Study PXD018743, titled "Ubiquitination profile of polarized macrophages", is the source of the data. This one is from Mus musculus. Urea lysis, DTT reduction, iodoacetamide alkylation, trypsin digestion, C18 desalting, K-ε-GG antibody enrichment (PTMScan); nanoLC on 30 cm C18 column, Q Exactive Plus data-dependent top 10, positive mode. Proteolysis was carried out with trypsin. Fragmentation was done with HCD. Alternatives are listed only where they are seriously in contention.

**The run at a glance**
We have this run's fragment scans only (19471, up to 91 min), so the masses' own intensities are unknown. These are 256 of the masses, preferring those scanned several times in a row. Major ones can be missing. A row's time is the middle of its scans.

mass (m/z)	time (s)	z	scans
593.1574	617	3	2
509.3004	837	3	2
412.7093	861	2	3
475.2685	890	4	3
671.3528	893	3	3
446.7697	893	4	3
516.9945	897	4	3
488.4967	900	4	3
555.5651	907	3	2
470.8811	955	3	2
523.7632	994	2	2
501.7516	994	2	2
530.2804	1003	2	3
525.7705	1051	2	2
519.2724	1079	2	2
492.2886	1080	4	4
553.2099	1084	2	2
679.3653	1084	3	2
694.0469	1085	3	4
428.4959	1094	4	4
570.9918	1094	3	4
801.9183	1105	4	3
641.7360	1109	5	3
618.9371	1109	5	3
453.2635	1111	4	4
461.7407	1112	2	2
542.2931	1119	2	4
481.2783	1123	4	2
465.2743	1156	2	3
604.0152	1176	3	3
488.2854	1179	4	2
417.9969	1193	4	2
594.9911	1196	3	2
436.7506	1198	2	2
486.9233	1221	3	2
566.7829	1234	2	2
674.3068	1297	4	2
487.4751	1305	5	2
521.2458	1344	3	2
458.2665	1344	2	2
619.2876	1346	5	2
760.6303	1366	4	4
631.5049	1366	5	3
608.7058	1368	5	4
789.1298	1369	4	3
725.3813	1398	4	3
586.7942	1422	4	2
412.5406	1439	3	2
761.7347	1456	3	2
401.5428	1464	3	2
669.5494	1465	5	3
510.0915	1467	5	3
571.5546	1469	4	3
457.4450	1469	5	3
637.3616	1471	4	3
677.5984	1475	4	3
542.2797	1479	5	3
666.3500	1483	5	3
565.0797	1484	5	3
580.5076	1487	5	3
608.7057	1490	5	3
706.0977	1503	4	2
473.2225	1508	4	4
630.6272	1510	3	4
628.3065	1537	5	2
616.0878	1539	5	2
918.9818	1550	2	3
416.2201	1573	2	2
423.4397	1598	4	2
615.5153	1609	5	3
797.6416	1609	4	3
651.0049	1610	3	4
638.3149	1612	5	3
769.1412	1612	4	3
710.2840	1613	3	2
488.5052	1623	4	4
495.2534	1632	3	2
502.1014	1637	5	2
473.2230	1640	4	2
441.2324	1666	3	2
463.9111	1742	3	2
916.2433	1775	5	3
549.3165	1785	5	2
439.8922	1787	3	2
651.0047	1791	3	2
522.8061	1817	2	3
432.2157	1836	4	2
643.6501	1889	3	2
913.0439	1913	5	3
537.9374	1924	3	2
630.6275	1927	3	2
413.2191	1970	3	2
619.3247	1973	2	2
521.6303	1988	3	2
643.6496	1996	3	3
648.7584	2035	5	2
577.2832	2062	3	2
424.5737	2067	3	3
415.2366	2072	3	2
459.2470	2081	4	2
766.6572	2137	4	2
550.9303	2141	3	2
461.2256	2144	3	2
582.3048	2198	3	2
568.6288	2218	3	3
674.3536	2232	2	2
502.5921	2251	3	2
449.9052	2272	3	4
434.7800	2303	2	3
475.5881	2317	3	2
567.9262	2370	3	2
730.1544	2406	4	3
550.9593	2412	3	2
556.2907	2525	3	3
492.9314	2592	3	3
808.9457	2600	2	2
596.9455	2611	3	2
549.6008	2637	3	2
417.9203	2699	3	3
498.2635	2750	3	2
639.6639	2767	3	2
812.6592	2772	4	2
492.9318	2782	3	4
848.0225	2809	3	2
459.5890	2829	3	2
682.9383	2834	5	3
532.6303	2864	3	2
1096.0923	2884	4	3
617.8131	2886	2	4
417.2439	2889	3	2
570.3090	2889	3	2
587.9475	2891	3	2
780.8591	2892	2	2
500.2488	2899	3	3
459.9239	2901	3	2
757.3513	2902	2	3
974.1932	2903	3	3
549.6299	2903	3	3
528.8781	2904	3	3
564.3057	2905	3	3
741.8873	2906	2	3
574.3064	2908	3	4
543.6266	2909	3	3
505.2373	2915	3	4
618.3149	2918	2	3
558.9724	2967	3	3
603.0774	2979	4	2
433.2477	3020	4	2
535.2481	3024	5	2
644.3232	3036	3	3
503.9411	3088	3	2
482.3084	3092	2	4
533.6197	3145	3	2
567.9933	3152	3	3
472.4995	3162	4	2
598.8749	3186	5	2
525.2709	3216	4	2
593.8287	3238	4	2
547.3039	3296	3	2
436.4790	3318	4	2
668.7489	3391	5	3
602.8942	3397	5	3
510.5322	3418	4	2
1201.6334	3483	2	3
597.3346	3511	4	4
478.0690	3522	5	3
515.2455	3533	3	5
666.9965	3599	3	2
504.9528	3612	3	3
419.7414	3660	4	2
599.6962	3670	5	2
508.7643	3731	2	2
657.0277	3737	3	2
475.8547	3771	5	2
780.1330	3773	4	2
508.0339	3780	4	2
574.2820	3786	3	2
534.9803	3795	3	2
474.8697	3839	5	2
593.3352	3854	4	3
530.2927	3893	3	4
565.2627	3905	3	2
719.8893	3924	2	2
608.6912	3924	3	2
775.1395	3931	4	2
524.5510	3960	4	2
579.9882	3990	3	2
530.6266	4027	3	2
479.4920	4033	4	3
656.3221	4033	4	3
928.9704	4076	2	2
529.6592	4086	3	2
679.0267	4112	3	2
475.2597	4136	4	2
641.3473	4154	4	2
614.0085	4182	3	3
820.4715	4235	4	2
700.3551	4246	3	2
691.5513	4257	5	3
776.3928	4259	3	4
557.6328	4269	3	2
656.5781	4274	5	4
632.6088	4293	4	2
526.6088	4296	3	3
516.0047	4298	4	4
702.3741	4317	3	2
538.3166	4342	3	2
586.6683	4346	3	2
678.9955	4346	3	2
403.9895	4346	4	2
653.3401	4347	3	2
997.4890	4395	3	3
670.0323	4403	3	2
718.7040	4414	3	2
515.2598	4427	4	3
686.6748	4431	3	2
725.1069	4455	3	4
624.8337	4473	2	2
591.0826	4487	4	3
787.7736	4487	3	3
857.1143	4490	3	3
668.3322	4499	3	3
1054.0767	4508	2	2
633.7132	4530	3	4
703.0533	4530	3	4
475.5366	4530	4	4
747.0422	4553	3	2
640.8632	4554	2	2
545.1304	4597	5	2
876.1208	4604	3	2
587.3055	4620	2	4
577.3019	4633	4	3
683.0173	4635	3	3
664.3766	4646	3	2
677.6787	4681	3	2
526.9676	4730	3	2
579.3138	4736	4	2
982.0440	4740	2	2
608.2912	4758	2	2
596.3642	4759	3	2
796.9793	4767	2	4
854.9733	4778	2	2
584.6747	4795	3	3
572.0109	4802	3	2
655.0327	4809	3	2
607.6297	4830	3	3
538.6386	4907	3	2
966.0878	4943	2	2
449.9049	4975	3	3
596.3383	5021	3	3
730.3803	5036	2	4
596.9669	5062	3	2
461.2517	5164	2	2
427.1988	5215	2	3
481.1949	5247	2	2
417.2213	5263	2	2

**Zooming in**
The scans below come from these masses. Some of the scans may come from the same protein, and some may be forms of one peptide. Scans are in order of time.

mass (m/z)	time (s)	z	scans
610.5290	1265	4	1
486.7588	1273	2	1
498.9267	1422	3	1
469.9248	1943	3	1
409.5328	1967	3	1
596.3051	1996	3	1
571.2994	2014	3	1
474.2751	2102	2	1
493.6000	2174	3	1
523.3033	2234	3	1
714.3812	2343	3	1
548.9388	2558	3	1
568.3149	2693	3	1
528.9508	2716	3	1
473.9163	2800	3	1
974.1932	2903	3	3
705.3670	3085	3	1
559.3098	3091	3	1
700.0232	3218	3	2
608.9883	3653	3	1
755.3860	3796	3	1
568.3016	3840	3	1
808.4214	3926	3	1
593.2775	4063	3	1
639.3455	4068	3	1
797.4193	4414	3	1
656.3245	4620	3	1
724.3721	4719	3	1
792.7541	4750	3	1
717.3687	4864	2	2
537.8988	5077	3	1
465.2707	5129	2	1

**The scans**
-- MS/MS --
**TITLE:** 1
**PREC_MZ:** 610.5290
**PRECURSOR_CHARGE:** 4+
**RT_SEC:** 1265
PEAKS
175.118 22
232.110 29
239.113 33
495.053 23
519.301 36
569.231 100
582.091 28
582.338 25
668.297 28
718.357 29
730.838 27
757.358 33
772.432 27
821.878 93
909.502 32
Best candidate: THNSEVEEDDMDKHQQK(gg)VR, very likely; or THNSEVEEDDMDK(gg)HQQKVR, long shot
Same sequence; the site is what is uncertain.
Source protein: Protein jagged-1 (Jag1, Q9QXX0)
Fragment annotation, assuming the first: b5 = 569.231; y12^2+ = 821.878; y7^2+ = 519.301; b2 = 239.113; y11^2+ = 757.358; y6 = 909.502; b6 = 668.297; y5 = 772.432; y1 = 175.118

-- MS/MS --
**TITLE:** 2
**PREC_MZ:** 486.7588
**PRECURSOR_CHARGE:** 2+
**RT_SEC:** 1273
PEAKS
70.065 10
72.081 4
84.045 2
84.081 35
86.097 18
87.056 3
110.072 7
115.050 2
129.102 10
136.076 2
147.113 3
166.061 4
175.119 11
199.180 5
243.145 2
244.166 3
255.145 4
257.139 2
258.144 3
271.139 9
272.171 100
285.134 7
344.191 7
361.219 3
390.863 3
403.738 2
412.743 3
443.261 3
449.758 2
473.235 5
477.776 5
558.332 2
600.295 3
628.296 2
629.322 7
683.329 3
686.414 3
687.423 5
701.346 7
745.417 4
Best candidate: TK(gg)ELDPR, very likely
Source protein: SH3KBP1-binding protein 1 (Shkbp1, Q6P7W2)
Fragment annotation: y2 = 272.171; Imm-L/I = 86.097; y1 = 175.119; Imm-P = 70.065; b5 = 701.346; b2 = 344.191; y5 = 629.322; b3 = 473.235; y2-NH3 = 255.145; int. K(gg)ELD = 600.295; b5-H2O = 683.329; Imm-E-H2O = 84.045

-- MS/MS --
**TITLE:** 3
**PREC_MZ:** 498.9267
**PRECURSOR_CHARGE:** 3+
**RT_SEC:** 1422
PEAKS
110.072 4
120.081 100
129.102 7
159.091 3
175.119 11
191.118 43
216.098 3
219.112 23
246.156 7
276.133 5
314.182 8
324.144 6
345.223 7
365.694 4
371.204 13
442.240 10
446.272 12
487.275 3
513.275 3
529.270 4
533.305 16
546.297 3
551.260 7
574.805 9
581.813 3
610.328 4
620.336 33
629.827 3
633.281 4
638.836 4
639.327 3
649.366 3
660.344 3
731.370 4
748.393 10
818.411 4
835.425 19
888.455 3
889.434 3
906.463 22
Best candidate: FAGAK(gg)ASQSSTVAR, near certain
Source protein: Interleukin-1 receptor-associated kinase 1 (Irak1, Q62406)
Fragment annotation: Imm-F = 120.081; a2 = 191.118; y6 = 620.336; b2 = 219.112; y9 = 906.463; y8 = 835.425; y5 = 533.305; int. GAK(gg) = 371.204; y4 = 446.272; y1 = 175.119; int. AGAK(gg) = 442.240; y7 = 748.393; y10^2+ = 574.805; int. AK(gg) = 314.182; y3 = 345.223; y2 = 246.156; b3 = 276.133; y7-H2O^2+ = 365.694; int. K(gg)ASQ = 529.270; y12^2+ = 638.836; y11^2+ = 610.328; y7-NH3 = 731.370; int. SQ = 216.098; y9-H2O = 888.455; y9-NH3 = 889.434; b6 = 660.344; y12-H2O^2+ = 629.827

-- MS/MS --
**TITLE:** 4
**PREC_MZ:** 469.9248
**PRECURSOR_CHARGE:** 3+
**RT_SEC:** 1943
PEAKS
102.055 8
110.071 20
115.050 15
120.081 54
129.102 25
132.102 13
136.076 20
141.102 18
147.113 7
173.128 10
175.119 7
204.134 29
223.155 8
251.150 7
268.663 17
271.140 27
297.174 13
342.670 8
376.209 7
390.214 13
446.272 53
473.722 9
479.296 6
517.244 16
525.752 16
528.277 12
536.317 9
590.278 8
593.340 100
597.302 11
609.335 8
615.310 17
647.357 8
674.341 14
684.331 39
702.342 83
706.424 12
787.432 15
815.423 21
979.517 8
Best candidate: LREESSIFK(gg)GK, near certain
Source protein: Centrosomal protein of 55 kDa (Cep55, Q8BT07)
Fragment annotation: y4 = 593.340; b6 = 702.342; Imm-F = 120.081; y3 = 446.272; b6-H2O = 684.331; y2 = 204.134; y1-H2O = 129.102; b7 = 815.423; b5 = 615.310; a7 = 787.432; y4^2+ = 297.174; int. FK(gg) = 390.214; b4 = 528.277; y5 = 706.424; b5-H2O = 597.302; Imm-E = 102.055; b6-H2O^2+ = 342.670; y1 = 147.113

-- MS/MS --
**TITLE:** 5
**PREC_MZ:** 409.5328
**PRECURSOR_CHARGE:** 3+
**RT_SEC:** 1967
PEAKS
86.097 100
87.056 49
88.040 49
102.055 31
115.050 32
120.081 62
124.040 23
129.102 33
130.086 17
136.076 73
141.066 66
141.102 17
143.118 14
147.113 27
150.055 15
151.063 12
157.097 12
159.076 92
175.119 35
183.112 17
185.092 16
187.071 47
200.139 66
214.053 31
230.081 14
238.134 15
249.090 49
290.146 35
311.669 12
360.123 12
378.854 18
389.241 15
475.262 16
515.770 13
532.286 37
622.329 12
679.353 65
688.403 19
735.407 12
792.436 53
Best candidate: GETM(ox)IFK(gg)DR, near certain
Source protein: Collagenase 3 (Mmp13, P33435)
Fragment annotation: Imm-L/I = 86.097; a2 = 159.076; y4 = 679.353; Imm-F = 120.081; y5 = 792.436; Imm-D = 88.040; b2 = 187.071; y3 = 532.286; y2 = 290.146; y1 = 175.119; Imm-E = 102.055

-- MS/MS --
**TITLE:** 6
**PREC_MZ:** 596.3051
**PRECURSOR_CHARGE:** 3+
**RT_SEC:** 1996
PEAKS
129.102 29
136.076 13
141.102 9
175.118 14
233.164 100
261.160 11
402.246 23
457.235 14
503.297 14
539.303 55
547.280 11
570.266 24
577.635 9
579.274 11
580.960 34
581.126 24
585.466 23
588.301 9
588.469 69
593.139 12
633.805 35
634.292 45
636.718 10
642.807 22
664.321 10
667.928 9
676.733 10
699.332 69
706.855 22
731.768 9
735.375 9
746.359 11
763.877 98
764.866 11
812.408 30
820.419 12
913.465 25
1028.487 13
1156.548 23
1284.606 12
Best candidate: FLK(gg)QQDTLC(cam)HQVR, near certain
Source protein: Polyamine-modulated factor 1 (Pmf1, Q9CPV5)
Fragment annotation: a2 = 233.164; y11^2+ = 763.877; y5 = 699.332; y4 = 539.303; y10-NH3^2+ = 634.292; y10-H2O^2+ = 633.805; y6 = 812.408; y7 = 913.465; y9-NH3^2+ = 570.266; y3 = 402.246; y9 = 1156.548; y10^2+ = 642.807; y1 = 175.118; y7^2+ = 457.235; b3 = 503.297; y8 = 1028.487; y12^2+ = 820.419; y10 = 1284.606; y12^3+ = 547.280; b2 = 261.160

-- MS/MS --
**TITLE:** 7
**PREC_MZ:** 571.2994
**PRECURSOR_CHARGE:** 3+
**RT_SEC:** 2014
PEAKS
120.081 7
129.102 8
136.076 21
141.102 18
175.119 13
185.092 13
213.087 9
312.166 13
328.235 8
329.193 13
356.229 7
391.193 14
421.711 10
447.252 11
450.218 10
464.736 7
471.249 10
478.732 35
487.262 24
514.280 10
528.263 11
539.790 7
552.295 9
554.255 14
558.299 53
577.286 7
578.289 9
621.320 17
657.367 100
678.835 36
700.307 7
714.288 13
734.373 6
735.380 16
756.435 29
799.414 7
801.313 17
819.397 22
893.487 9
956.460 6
Best candidate: K(gg)LDYGQHVVAGTPGR, near certain
Source protein: Eukaryotic initiation factor 4A-III (Eif4a3, Q91VC3)
Fragment annotation: y7 = 657.367; y6 = 558.299; y13^2+ = 678.835; b7^2+ = 478.732; y8 = 756.435; y5 = 487.262; b6 = 819.397; Imm-Y = 136.076; y12^2+ = 621.320; y14^2+ = 735.380; y3 = 329.193; y1 = 175.119; y3-NH3 = 312.166; y9^2+ = 447.252; b8^2+ = 528.263; y9 = 893.487; a2 = 328.235; b2 = 356.229; y11^2+ = 539.790; b7 = 956.460

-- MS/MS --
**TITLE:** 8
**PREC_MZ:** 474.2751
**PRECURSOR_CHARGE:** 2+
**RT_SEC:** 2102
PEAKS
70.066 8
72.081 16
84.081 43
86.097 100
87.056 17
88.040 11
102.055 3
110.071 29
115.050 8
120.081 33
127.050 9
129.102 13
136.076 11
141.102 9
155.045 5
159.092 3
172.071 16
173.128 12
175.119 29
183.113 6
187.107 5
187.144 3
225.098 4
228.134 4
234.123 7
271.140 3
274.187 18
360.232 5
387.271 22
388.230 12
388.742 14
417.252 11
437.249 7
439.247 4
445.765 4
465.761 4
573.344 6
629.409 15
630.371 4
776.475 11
Best candidate: GNFK(gg)LVR, near certain
Source protein: Eukaryotic translation initiation factor 2 subunit 3, X-linked (Eif2s3x, Q9Z0N1)
Fragment annotation: Imm-L/I = 86.097; Imm-F = 120.081; y1 = 175.119; y3 = 387.271; y2 = 274.187; Imm-N = 87.056; b2 = 172.071; Imm-V = 72.081; y4 = 629.409; y5^2+ = 388.742; y5 = 776.475; y6-NH3^2+ = 437.249; b2-NH3 = 155.045; prec-NH3^2+ = 465.761; y6^2+ = 445.765

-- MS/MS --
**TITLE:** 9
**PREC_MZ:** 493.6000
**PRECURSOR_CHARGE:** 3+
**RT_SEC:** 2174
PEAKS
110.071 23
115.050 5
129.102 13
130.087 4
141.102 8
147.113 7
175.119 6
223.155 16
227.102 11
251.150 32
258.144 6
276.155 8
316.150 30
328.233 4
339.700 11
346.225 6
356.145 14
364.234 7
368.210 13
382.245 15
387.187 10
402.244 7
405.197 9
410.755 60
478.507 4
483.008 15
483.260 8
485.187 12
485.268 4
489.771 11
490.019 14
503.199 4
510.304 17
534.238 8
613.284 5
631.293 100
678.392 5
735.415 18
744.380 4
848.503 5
Best candidate: HLLEK(gg)IPEEEK, near certain
Source protein: Interferon regulatory factor 9 (Irf9, Q61179)
Fragment annotation: y5 = 631.293; b2 = 251.150; y5^2+ = 316.150; Imm-H = 110.071; b5 = 735.415; a2 = 223.155; int. PEE = 356.145; b5^2+ = 368.210; y1-H2O = 129.102; int. PEEE = 485.187; int. PE = 227.102; y3-H2O = 387.187; y3 = 405.197; y2 = 276.155; y4 = 534.238; b3 = 364.234; y1 = 147.113; y2-H2O = 258.144; b3-H2O = 346.225; y5-H2O = 613.284; b6 = 848.503; y6 = 744.380; y1-NH3 = 130.087; int. LEK(gg) = 485.268

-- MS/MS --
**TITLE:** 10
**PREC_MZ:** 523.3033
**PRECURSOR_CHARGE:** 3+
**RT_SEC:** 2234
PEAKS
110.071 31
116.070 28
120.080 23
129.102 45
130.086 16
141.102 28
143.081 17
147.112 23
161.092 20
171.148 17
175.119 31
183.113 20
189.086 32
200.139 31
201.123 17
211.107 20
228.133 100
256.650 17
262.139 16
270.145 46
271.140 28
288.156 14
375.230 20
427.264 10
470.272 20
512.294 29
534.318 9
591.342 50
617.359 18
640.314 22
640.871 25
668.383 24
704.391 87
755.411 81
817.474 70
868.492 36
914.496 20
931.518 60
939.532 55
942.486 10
Best candidate: STVVK(gg)AISGVHTVR, near certain
Source protein: Eukaryotic translation initiation factor 2 subunit 3, X-linked (Eif2s3x, Q9Z0N1) (or a close relative)
Fragment annotation: y7 = 755.411; y9 = 939.532; y10^2+ = 591.342; b3-H2O = 270.145; y8 = 868.492; b2 = 189.086; Imm-H = 110.071; y1 = 175.119; y4 = 512.294; y11^2+ = 640.871; y6 = 668.383; int. TV-H2O = 183.113; a2 = 161.092; y9^2+ = 470.272; y3 = 375.230; int. TV = 201.123; y4^2+ = 256.650; b3 = 288.156; int. K(gg)AI = 427.264

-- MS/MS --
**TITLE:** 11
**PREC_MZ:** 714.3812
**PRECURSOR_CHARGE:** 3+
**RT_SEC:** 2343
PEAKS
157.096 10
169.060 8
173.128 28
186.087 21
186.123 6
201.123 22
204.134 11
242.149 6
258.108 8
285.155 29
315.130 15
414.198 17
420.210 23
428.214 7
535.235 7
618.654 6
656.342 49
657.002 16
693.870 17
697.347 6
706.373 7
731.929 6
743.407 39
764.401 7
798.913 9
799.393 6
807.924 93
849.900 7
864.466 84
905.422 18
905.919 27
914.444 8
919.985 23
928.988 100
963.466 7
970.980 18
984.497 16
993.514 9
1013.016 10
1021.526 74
Best candidate: VGQEIEVRPGIVSK(gg)DSEGK, near certain
Source protein: Eukaryotic translation initiation factor 2 subunit 3, X-linked (Eif2s3x, Q9Z0N1)
Fragment annotation: y16^2+ = 928.988; y14^2+ = 807.924; y15^2+ = 864.466; y18^2+ = 1021.526; y13^2+ = 743.407; b3 = 285.155; y16-H2O^2+ = 919.985; y4 = 420.210; int. GQ = 186.087; b4 = 414.198; y12^2+ = 693.870; y17-NH3^2+ = 984.497; int. GQE = 315.130; y2 = 204.134; y18-NH3^2+ = 1013.016; b2 = 157.096; y14-H2O^2+ = 798.913; int. QE = 258.108; y8 = 963.466; y5 = 535.235; int. GQEI = 428.214; y2-H2O = 186.123

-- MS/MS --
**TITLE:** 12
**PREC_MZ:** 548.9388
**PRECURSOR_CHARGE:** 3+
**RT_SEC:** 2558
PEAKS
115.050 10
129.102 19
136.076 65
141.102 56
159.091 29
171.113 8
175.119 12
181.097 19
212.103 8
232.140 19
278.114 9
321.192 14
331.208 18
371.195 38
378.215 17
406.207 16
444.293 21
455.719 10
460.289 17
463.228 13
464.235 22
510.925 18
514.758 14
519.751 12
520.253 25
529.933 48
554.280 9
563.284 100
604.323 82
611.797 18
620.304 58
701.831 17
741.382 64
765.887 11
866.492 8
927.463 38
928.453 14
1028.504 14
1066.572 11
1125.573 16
Best candidate: K(gg)YNPTWHC(cam)IVGR, near certain
Source protein: Dynein light chain 1, cytoplasmic (Dynll1, P63168) (or a close relative)
Fragment annotation: y9^2+ = 563.284; y5 = 604.323; Imm-Y = 136.076; y6 = 741.382; y10^2+ = 620.304; y6^2+ = 371.195; y7 = 927.463; Imm-W = 159.091; b3 = 520.253; y7^2+ = 464.235; y4 = 444.293; y2 = 232.140; y3 = 331.208; y10-NH3^2+ = 611.797; y11^2+ = 701.831; a2 = 378.215; b2 = 406.207; y8 = 1028.504; y8^2+ = 514.758; y1 = 175.119; y7-NH3^2+ = 455.719; int. YN = 278.114; y9-H2O^2+ = 554.280; int. NP = 212.103

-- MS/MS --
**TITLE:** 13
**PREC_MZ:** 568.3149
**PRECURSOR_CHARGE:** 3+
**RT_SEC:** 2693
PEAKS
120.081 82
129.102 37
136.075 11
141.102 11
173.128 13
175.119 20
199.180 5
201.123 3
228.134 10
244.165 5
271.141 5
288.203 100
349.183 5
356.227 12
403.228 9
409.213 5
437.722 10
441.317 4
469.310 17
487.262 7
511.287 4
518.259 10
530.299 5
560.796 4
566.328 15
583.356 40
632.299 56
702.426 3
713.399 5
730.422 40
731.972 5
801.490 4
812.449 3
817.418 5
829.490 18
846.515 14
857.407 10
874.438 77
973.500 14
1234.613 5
Best candidate: KGVAINFVK(gg)NDDIR, near certain
Source protein: Eukaryotic initiation factor 4A-III (Eif4a3, Q91VC3)
Fragment annotation: y2 = 288.203; Imm-F = 120.081; y6 = 874.438; y5 = 632.299; b7 = 730.422; b6 = 583.356; y1 = 175.119; b8 = 829.490; b5 = 469.310; b6-NH3 = 566.328; y7 = 973.500; b4 = 356.227; y6^2+ = 437.722; y6-NH3 = 857.407; y4 = 518.259; int. IN = 228.134; y3 = 403.228; y7^2+ = 487.262; y9 = 1234.613; b7-NH3 = 713.399; y8^2+ = 560.796; a5 = 441.317; a7 = 702.426

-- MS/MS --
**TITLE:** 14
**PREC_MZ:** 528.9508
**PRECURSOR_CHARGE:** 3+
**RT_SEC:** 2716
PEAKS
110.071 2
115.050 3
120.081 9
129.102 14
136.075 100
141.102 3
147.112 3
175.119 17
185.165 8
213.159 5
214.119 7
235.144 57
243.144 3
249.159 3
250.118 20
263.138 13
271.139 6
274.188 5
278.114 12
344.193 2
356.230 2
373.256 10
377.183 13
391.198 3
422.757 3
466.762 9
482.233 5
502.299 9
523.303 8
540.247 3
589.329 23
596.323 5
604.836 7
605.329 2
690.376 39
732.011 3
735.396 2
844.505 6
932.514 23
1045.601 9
Best candidate: YVNYIK(gg)TSEVVR, near certain
Source protein: Endoplasmic reticulum membrane protein complex subunit 7 (Emc7, Q9EP72)
Fragment annotation: Imm-Y = 136.075; a2 = 235.144; y6 = 690.376; y5 = 589.329; y7 = 932.514; int. NY-CO = 250.118; y1 = 175.119; b3 = 377.183; b2 = 263.138; int. NY = 278.114; y3 = 373.256; y4 = 502.299; y7^2+ = 466.762; y8 = 1045.601; y8^2+ = 523.303; y9^2+ = 604.836; int. VN = 214.119; y2 = 274.188; y9-NH3^2+ = 596.323; b4 = 540.247; int. NYI = 391.198; int. K(gg)T = 344.193; y3-NH3 = 356.230

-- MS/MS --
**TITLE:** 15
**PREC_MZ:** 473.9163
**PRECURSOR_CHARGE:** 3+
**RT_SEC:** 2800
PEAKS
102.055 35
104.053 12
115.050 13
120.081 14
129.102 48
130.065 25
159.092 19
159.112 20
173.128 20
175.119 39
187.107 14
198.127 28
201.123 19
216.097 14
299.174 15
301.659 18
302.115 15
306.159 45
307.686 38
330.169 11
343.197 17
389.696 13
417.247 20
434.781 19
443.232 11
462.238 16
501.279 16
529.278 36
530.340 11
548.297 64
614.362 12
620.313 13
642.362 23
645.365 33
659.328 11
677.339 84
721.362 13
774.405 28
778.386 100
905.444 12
Best candidate: KVDWLTEK(gg)MR, near certain
Source protein: Eukaryotic initiation factor 4A-III (Eif4a3, Q91VC3)
Fragment annotation: y5 = 778.386; y4 = 677.339; y3 = 548.297; y2 = 306.159; y1 = 175.119; b4 = 529.278; Imm-E = 102.055; b5 = 642.362; Imm-W = 159.092; b3 = 343.197; a4 = 501.279; int. DW = 302.115; y5^2+ = 389.696; Imm-M = 104.053; a5 = 614.362; y4-H2O^2+ = 330.169; y4-H2O = 659.328

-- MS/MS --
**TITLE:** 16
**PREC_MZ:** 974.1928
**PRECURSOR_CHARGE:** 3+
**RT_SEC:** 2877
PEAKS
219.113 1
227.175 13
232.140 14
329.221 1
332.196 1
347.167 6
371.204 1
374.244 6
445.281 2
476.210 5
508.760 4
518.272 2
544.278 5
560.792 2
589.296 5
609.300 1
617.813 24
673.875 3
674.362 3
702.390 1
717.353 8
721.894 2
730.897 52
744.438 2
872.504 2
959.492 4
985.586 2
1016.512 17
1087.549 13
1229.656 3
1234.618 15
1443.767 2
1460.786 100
Best candidate: no peptide assigned

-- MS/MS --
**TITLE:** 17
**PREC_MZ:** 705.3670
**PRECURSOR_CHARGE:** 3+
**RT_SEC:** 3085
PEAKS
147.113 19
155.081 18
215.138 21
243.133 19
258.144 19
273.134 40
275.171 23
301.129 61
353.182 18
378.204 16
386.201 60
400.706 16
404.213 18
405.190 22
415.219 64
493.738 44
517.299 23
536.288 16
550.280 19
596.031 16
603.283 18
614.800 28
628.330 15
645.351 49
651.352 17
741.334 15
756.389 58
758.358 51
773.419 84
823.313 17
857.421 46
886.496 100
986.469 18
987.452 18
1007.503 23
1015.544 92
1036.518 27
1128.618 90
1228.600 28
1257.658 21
Best candidate: HYSK(gg)QVELELQQIEQK, near certain
Source protein: Vacuolar protein sorting-associated protein 52 homolog (Vps52, Q8C754)
Fragment annotation: y7 = 886.496; y8 = 1015.544; y9 = 1128.618; y6 = 773.419; b2 = 301.129; y3-H2O = 386.201; y6-NH3 = 756.389; b5 = 758.358; y5 = 645.351; b6 = 857.421; b7^2+ = 493.738; a2 = 273.134; b9^2+ = 614.800; b9 = 1228.600; y2 = 275.171; y4 = 517.299; int. EL-CO = 215.138; y10 = 1257.658; int. EL = 243.133; b8^2+ = 550.280; y2-NH3 = 258.144; y1 = 147.113; b7 = 986.469; y3 = 404.213; y6-H2O^2+ = 378.204; b5-NH3 = 741.334; y5-NH3 = 628.330

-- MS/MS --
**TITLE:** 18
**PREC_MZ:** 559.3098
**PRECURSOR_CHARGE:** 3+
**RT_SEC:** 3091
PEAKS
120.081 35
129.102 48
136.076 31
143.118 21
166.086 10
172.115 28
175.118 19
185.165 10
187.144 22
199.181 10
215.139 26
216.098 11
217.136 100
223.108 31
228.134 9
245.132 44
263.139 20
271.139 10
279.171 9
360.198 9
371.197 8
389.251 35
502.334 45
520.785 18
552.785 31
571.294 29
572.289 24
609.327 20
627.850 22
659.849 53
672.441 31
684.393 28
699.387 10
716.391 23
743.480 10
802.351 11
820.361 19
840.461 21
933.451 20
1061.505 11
Best candidate: SYYHPATLAGILK(gg)K, very likely
Source protein: Collagenase 3 (Mmp13, P33435)
Fragment annotation: y1-H2O = 129.102; y3 = 502.334; y2 = 389.251; a2 = 223.108; y5 = 672.441; Imm-Y = 136.076; b8 = 933.451; b7 = 820.361; b7-H2O = 802.351; b10 = 1061.505; y6 = 743.480

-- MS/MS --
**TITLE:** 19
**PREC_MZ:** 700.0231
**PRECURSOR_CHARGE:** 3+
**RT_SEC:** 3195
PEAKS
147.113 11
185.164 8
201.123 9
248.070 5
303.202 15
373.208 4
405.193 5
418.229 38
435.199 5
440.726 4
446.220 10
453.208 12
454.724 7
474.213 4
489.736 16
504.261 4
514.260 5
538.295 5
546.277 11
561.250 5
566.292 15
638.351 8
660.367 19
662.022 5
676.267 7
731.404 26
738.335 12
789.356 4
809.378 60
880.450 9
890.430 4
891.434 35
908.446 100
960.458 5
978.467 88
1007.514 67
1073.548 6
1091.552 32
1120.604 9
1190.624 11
Best candidate: unknown

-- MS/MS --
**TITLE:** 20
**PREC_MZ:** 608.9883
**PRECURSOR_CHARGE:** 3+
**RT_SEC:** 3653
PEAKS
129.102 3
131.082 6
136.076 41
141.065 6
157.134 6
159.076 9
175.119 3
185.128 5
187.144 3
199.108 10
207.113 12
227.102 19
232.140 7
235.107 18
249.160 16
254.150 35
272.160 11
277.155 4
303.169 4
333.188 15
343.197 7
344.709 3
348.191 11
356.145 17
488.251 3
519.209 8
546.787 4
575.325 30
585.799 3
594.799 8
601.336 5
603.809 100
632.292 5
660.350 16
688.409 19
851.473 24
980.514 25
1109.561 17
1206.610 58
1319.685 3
Best candidate: GTLAYLPEEYIK(gg)TGR, near certain
Source protein: Interleukin-1 receptor-associated kinase 1 (Irak1, Q62406)
Fragment annotation: y9^2+ = 603.809; y9 = 1206.610; Imm-Y = 136.076; b3-H2O = 254.150; y4 = 575.325; y7 = 980.514; y6 = 851.473; y5 = 688.409; int. PE = 227.102; int. AY = 235.107; int. PEE = 356.145; y8 = 1109.561; int. YL-CO = 249.160; y10^2+ = 660.350; y3 = 333.188; int. AY-CO = 207.113; b3 = 272.160; int. LAY = 348.191; int. PE-CO = 199.108; b2 = 159.076; y9-H2O^2+ = 594.799; int. PEEY = 519.209; y2 = 232.140; b4 = 343.197; a2 = 131.082; int. LA-CO = 157.134; b2-H2O = 141.065; int. LA = 185.128; b6-H2O = 601.336; int. PEEYI = 632.292; int. YL = 277.155; b5-H2O = 488.251; y10 = 1319.685; y1 = 175.119; y5^2+ = 344.709

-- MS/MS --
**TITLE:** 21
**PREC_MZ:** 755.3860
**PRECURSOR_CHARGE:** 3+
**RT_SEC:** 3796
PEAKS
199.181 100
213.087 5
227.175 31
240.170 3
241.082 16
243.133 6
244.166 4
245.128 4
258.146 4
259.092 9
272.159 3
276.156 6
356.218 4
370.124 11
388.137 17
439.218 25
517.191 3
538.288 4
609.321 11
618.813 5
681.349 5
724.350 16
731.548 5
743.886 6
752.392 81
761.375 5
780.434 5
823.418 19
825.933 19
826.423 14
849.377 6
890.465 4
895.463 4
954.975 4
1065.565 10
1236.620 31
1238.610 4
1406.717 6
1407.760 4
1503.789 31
Best candidate: LIEEEFPGIGNK(gg)VDAVYEK, near certain
Source protein: Collagenase 3 (Mmp13, P33435)
Fragment annotation: a2 = 199.181; y13^2+ = 752.392; y10 = 1236.620; b2 = 227.175; y13 = 1503.789; y3 = 439.218; y7 = 823.418; y14^2+ = 825.933; int. EEE = 388.137; y6 = 724.350; int. EE-H2O = 241.082; y5 = 609.321; int. EEE-H2O = 370.124; y8 = 1065.565; int. EE = 259.092; y12 = 1406.717; y2 = 276.156; int. IE = 243.133; y13-NH3^2+ = 743.886; b6 = 761.375; y10^2+ = 618.813; y4 = 538.288; y16^2+ = 954.975; y2-H2O = 258.146; y15^2+ = 890.465; int. FP = 245.128; b3 = 356.218

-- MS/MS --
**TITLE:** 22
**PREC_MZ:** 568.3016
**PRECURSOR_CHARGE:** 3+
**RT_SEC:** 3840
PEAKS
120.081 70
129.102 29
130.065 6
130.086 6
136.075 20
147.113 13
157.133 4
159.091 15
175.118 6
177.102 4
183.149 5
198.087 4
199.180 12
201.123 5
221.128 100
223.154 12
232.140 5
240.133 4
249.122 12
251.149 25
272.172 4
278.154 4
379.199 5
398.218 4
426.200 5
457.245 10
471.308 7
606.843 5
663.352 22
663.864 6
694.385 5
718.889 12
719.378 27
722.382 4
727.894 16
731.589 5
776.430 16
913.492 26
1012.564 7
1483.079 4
Best candidate: TFQNSLVHLGLNTMK, near certain
Source protein: ATPase family gene 2 protein homolog A (Afg2a, Q3UMC0)
Fragment annotation: a2 = 221.128; Imm-F = 120.081; y1-H2O = 129.102; y13-NH3^2+ = 719.378; y8 = 913.492; int. HL = 251.149; y6 = 663.352; y7 = 776.430; y13^2+ = 727.894; y1 = 147.113; y13-H2O^2+ = 718.889; int. HL-CO = 223.154; b2 = 249.122; y8^2+ = 457.245; y9 = 1012.564; y1-NH3 = 130.086; y12^2+ = 663.864; y11^2+ = 606.843; y3 = 379.199; int. SL = 201.123; y2 = 278.154

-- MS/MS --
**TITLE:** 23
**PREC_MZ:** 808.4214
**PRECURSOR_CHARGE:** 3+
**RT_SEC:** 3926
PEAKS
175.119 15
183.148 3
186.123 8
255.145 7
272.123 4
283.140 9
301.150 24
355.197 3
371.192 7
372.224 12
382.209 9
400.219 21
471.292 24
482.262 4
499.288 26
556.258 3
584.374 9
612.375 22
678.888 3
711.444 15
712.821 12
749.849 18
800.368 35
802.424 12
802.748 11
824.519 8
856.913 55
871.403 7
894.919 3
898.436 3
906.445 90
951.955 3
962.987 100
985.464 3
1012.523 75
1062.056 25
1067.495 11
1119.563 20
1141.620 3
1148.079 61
Best candidate: not identified

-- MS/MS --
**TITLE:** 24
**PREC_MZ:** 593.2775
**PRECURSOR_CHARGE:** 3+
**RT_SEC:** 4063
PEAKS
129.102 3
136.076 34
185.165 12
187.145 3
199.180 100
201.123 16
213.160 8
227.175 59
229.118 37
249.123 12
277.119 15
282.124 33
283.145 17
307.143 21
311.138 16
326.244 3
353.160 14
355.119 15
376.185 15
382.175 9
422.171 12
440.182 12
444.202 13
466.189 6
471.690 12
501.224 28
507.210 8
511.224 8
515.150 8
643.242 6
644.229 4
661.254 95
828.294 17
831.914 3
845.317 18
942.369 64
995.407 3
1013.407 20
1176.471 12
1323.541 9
Best candidate: unknown

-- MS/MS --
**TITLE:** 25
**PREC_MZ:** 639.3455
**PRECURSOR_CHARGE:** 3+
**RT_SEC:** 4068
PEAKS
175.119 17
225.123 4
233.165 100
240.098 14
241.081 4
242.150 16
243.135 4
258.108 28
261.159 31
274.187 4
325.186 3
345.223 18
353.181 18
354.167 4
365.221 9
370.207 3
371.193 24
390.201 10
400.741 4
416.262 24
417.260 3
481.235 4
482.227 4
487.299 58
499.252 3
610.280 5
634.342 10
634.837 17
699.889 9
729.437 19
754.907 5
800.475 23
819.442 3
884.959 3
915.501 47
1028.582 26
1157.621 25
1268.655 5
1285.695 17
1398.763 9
Best candidate: FLEQLQELDAK(gg)AAAVR, near certain
Source protein: Vacuolar protein sorting-associated protein 52 homolog (Vps52, Q8C754)
Fragment annotation: a2 = 233.165; y5 = 487.299; y8 = 915.501; b2 = 261.159; int. EQ = 258.108; y9 = 1028.582; y10 = 1157.621; y4 = 416.262; int. LEQ = 371.193; y7 = 800.475; y6 = 729.437; y3 = 345.223; int. LEQ-H2O = 353.181; y11 = 1285.695; y1 = 175.119; y11-NH3^2+ = 634.837; int. QL = 242.150; int. EQ-H2O = 240.098; y11-H2O^2+ = 634.342; b3 = 390.201; y12 = 1398.763; y6^2+ = 365.221; y12^2+ = 699.889; y11-NH3 = 1268.655; y13-H2O^2+ = 754.907; y7^2+ = 400.741; y2 = 274.187; int. LE-H2O = 225.123; int. LE = 243.135; y14-H2O^2+ = 819.442; int. EQLQ = 499.252; int. QLQ = 370.207

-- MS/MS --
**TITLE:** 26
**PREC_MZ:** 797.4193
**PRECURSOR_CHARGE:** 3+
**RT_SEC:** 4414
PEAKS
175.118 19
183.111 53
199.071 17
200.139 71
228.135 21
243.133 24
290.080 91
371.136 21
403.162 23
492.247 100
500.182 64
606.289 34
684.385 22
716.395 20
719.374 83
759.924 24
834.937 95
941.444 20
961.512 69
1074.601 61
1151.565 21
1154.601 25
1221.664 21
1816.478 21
Best candidate: QVC(cam)EIIESPLFLK(gg)LNPM(ox)TK, near certain
Source protein: COP9 signalosome complex subunit 6 (Cops6, O88545)
Fragment annotation: y4 = 492.247; int. C(cam)E = 290.080; y6 = 719.374; a2 = 200.139; y7 = 961.512; b4-NH3 = 500.182; y8 = 1074.601; y5 = 606.289; int. EI = 243.133; y12^2+ = 759.924; int. C(cam)EI = 403.162; b3-NH3 = 371.136; b2 = 228.135; y9 = 1221.664; b10-H2O = 1151.565; b8-H2O = 941.444; y11^2+ = 716.395

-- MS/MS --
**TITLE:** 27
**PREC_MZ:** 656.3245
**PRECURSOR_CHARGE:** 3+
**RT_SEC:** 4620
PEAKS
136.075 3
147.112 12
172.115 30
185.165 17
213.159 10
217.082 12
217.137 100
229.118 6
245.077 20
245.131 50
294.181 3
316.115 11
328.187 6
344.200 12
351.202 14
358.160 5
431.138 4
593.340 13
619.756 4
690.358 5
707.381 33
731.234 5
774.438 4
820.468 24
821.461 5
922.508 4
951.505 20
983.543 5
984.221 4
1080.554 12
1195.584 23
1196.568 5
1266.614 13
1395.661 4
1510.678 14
Best candidate: MLVLDEADEMLNK(gg)GFK, near certain
Source protein: Eukaryotic initiation factor 4A-III (Eif4a3, Q91VC3)
Fragment annotation: a2 = 217.137; b2 = 245.131; y5 = 707.381; y6 = 820.468; y9 = 1195.584; int. DE = 245.077; y7 = 951.505; int. LV-CO = 185.165; y12 = 1510.678; y3 = 351.202; y4 = 593.340; y10 = 1266.614; b3 = 344.200; y8 = 1080.554; y1 = 147.112; int. DE-CO = 217.082; int. DEA = 316.115; int. LV = 213.159; int. LD = 229.118; int. VLD = 328.187; int. LDE = 358.160; y5-NH3 = 690.358; y11 = 1395.661; int. DEAD = 431.138; y2 = 294.181

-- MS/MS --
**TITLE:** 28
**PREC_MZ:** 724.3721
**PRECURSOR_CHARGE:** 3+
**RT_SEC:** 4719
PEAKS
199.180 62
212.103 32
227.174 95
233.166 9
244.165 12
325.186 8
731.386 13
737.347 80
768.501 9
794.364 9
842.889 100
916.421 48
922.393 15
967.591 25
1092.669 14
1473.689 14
Best candidate: no peptide assigned

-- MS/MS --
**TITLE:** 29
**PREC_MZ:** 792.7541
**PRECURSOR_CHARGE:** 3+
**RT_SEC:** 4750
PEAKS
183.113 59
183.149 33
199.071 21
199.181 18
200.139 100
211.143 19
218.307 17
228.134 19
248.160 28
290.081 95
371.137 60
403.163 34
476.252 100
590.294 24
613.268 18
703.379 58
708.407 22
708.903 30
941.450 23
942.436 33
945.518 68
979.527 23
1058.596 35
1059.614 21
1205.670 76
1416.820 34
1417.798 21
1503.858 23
Best candidate: QVC(cam)EIIESPLFLK(gg)LNPMTK at M+2, very likely
Source protein: COP9 signalosome complex subunit 6 (Cops6, O88545)
Fragment annotation: y4 = 476.252; a2 = 200.139; int. C(cam)E = 290.081; y9 = 1205.670; y7 = 945.518; b3-NH3 = 371.137; y6 = 703.379; y8 = 1058.596; int. C(cam)EI = 403.163; int. PL-CO = 183.149; y11^2+ isotope = 708.903; y2 = 248.160; y5 = 590.294; y11^2+ = 708.407; b2 = 228.134; int. PL = 211.143; b5-NH3 = 613.268

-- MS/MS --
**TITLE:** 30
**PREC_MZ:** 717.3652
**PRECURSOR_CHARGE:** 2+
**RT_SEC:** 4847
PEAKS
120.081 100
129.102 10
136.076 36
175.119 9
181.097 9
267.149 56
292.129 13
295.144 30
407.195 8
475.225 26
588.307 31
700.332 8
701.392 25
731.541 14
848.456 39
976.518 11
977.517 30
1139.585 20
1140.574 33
Best candidate: FFYQFLLGNER, near certain
Source protein: Vacuolar protein sorting-associated protein 52 homolog (Vps52, Q8C754)
Fragment annotation: Imm-F = 120.081; a2 = 267.149; y7 = 848.456; Imm-Y = 136.076; y5 = 588.307; b2 = 295.144; y4 = 475.225; y6 = 701.392; y9 = 1139.585; int. YQ = 292.129; y8 = 976.518; y1 = 175.119

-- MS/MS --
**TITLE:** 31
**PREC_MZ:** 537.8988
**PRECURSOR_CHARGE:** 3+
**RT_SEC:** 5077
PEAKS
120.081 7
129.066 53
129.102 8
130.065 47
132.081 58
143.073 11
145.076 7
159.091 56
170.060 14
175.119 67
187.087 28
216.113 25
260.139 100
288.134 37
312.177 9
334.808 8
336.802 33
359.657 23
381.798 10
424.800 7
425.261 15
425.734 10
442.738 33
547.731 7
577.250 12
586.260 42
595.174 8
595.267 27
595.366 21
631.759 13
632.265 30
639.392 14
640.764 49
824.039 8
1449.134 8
Best candidate: no peptide assigned

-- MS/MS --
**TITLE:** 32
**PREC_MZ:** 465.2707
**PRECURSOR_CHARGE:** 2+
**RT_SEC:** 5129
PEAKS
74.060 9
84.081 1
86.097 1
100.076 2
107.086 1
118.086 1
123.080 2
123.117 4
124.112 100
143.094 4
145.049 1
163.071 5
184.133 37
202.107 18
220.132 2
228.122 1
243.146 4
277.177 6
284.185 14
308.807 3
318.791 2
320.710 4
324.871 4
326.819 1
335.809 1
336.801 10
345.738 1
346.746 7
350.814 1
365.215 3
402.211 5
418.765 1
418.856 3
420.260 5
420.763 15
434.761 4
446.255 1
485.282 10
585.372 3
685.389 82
Best candidate: unassigned

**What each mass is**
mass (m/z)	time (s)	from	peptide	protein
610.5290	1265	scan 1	THNSEVEEDDMDKHQQK(gg)VR (site uncertain)	Jag1
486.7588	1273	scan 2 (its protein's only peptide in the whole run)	TK(gg)ELDPR	Shkbp1 (rests on one peptide)
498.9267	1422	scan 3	FAGAK(gg)ASQSSTVAR	Irak1
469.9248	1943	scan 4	LREESSIFK(gg)GK	Cep55
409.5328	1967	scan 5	GETM(ox)IFK(gg)DR	Mmp13
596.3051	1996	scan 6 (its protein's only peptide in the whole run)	FLK(gg)QQDTLC(cam)HQVR	Pmf1 (rests on one peptide)
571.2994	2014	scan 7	K(gg)LDYGQHVVAGTPGR	Eif4a3
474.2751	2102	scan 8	GNFK(gg)LVR	Eif2s3x
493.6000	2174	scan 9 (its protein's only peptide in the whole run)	HLLEK(gg)IPEEEK	Irf9 (rests on one peptide)
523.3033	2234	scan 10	STVVK(gg)AISGVHTVR	Eif2s3x (or a close relative)
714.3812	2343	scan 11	VGQEIEVRPGIVSK(gg)DSEGK	Eif2s3x
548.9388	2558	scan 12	K(gg)YNPTWHC(cam)IVGR	Dynll1 (or a close relative)
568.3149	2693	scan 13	KGVAINFVK(gg)NDDIR	Eif4a3
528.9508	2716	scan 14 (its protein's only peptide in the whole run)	YVNYIK(gg)TSEVVR	Emc7 (rests on one peptide)
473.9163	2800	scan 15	KVDWLTEK(gg)MR	Eif4a3
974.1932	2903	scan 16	no label	-
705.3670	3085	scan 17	HYSK(gg)QVELELQQIEQK	Vps52
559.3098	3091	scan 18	SYYHPATLAGILK(gg)K	Mmp13
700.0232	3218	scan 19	no label	-
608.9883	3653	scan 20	GTLAYLPEEYIK(gg)TGR	Irak1
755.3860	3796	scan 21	LIEEEFPGIGNK(gg)VDAVYEK	Mmp13
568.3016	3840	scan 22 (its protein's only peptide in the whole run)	TFQNSLVHLGLNTMK	Afg2a (rests on one peptide)
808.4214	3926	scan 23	no label	-
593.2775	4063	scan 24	no label	-
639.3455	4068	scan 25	FLEQLQELDAK(gg)AAAVR	Vps52
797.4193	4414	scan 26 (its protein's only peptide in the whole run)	QVC(cam)EIIESPLFLK(gg)LNPM(ox)TK	Cops6 (rests on one peptide)
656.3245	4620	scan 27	MLVLDEADEMLNK(gg)GFK	Eif4a3
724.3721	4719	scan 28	no label	-
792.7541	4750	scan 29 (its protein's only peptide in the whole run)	QVC(cam)EIIESPLFLK(gg)LNPMTK at M+2	Cops6 (rests on one peptide)
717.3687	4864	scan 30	FFYQFLLGNER	Vps52
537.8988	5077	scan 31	no label	-
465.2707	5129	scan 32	no label	-

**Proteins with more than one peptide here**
- Scans 3 and 20: 2 peptides of Interleukin-1 receptor-associated kinase 1 (Irak1, Q62406). These scans cover residues 367-380 and 386-400 of its 710 residues.
- Scans 5, 18 and 21: 3 peptides of Collagenase 3 (Mmp13, P33435). These scans cover residues 46-59, 299-307 and 420-438 of its 472 residues.
- Scans 7, 13, 15 and 27: 4 peptides of Eukaryotic initiation factor 4A-III (Eif4a3, Q91VC3). These scans cover residues 152-166, 183-198, 289-298 and 374-387 of its 411 residues.
- Scans 8, 10 and 11: 3 peptides of Eukaryotic translation initiation factor 2 subunit 3, X-linked (Eif2s3x, Q9Z0N1). These scans cover residues 55-68, 122-128 and 290-308 of its 472 residues. 1 of the peptides could also come from a close relative.
- Scans 17, 25 and 30: 3 peptides of Vacuolar protein sorting-associated protein 52 homolog (Vps52, Q8C754). These scans cover residues 82-97, 195-210 and 268-278 of its 723 residues.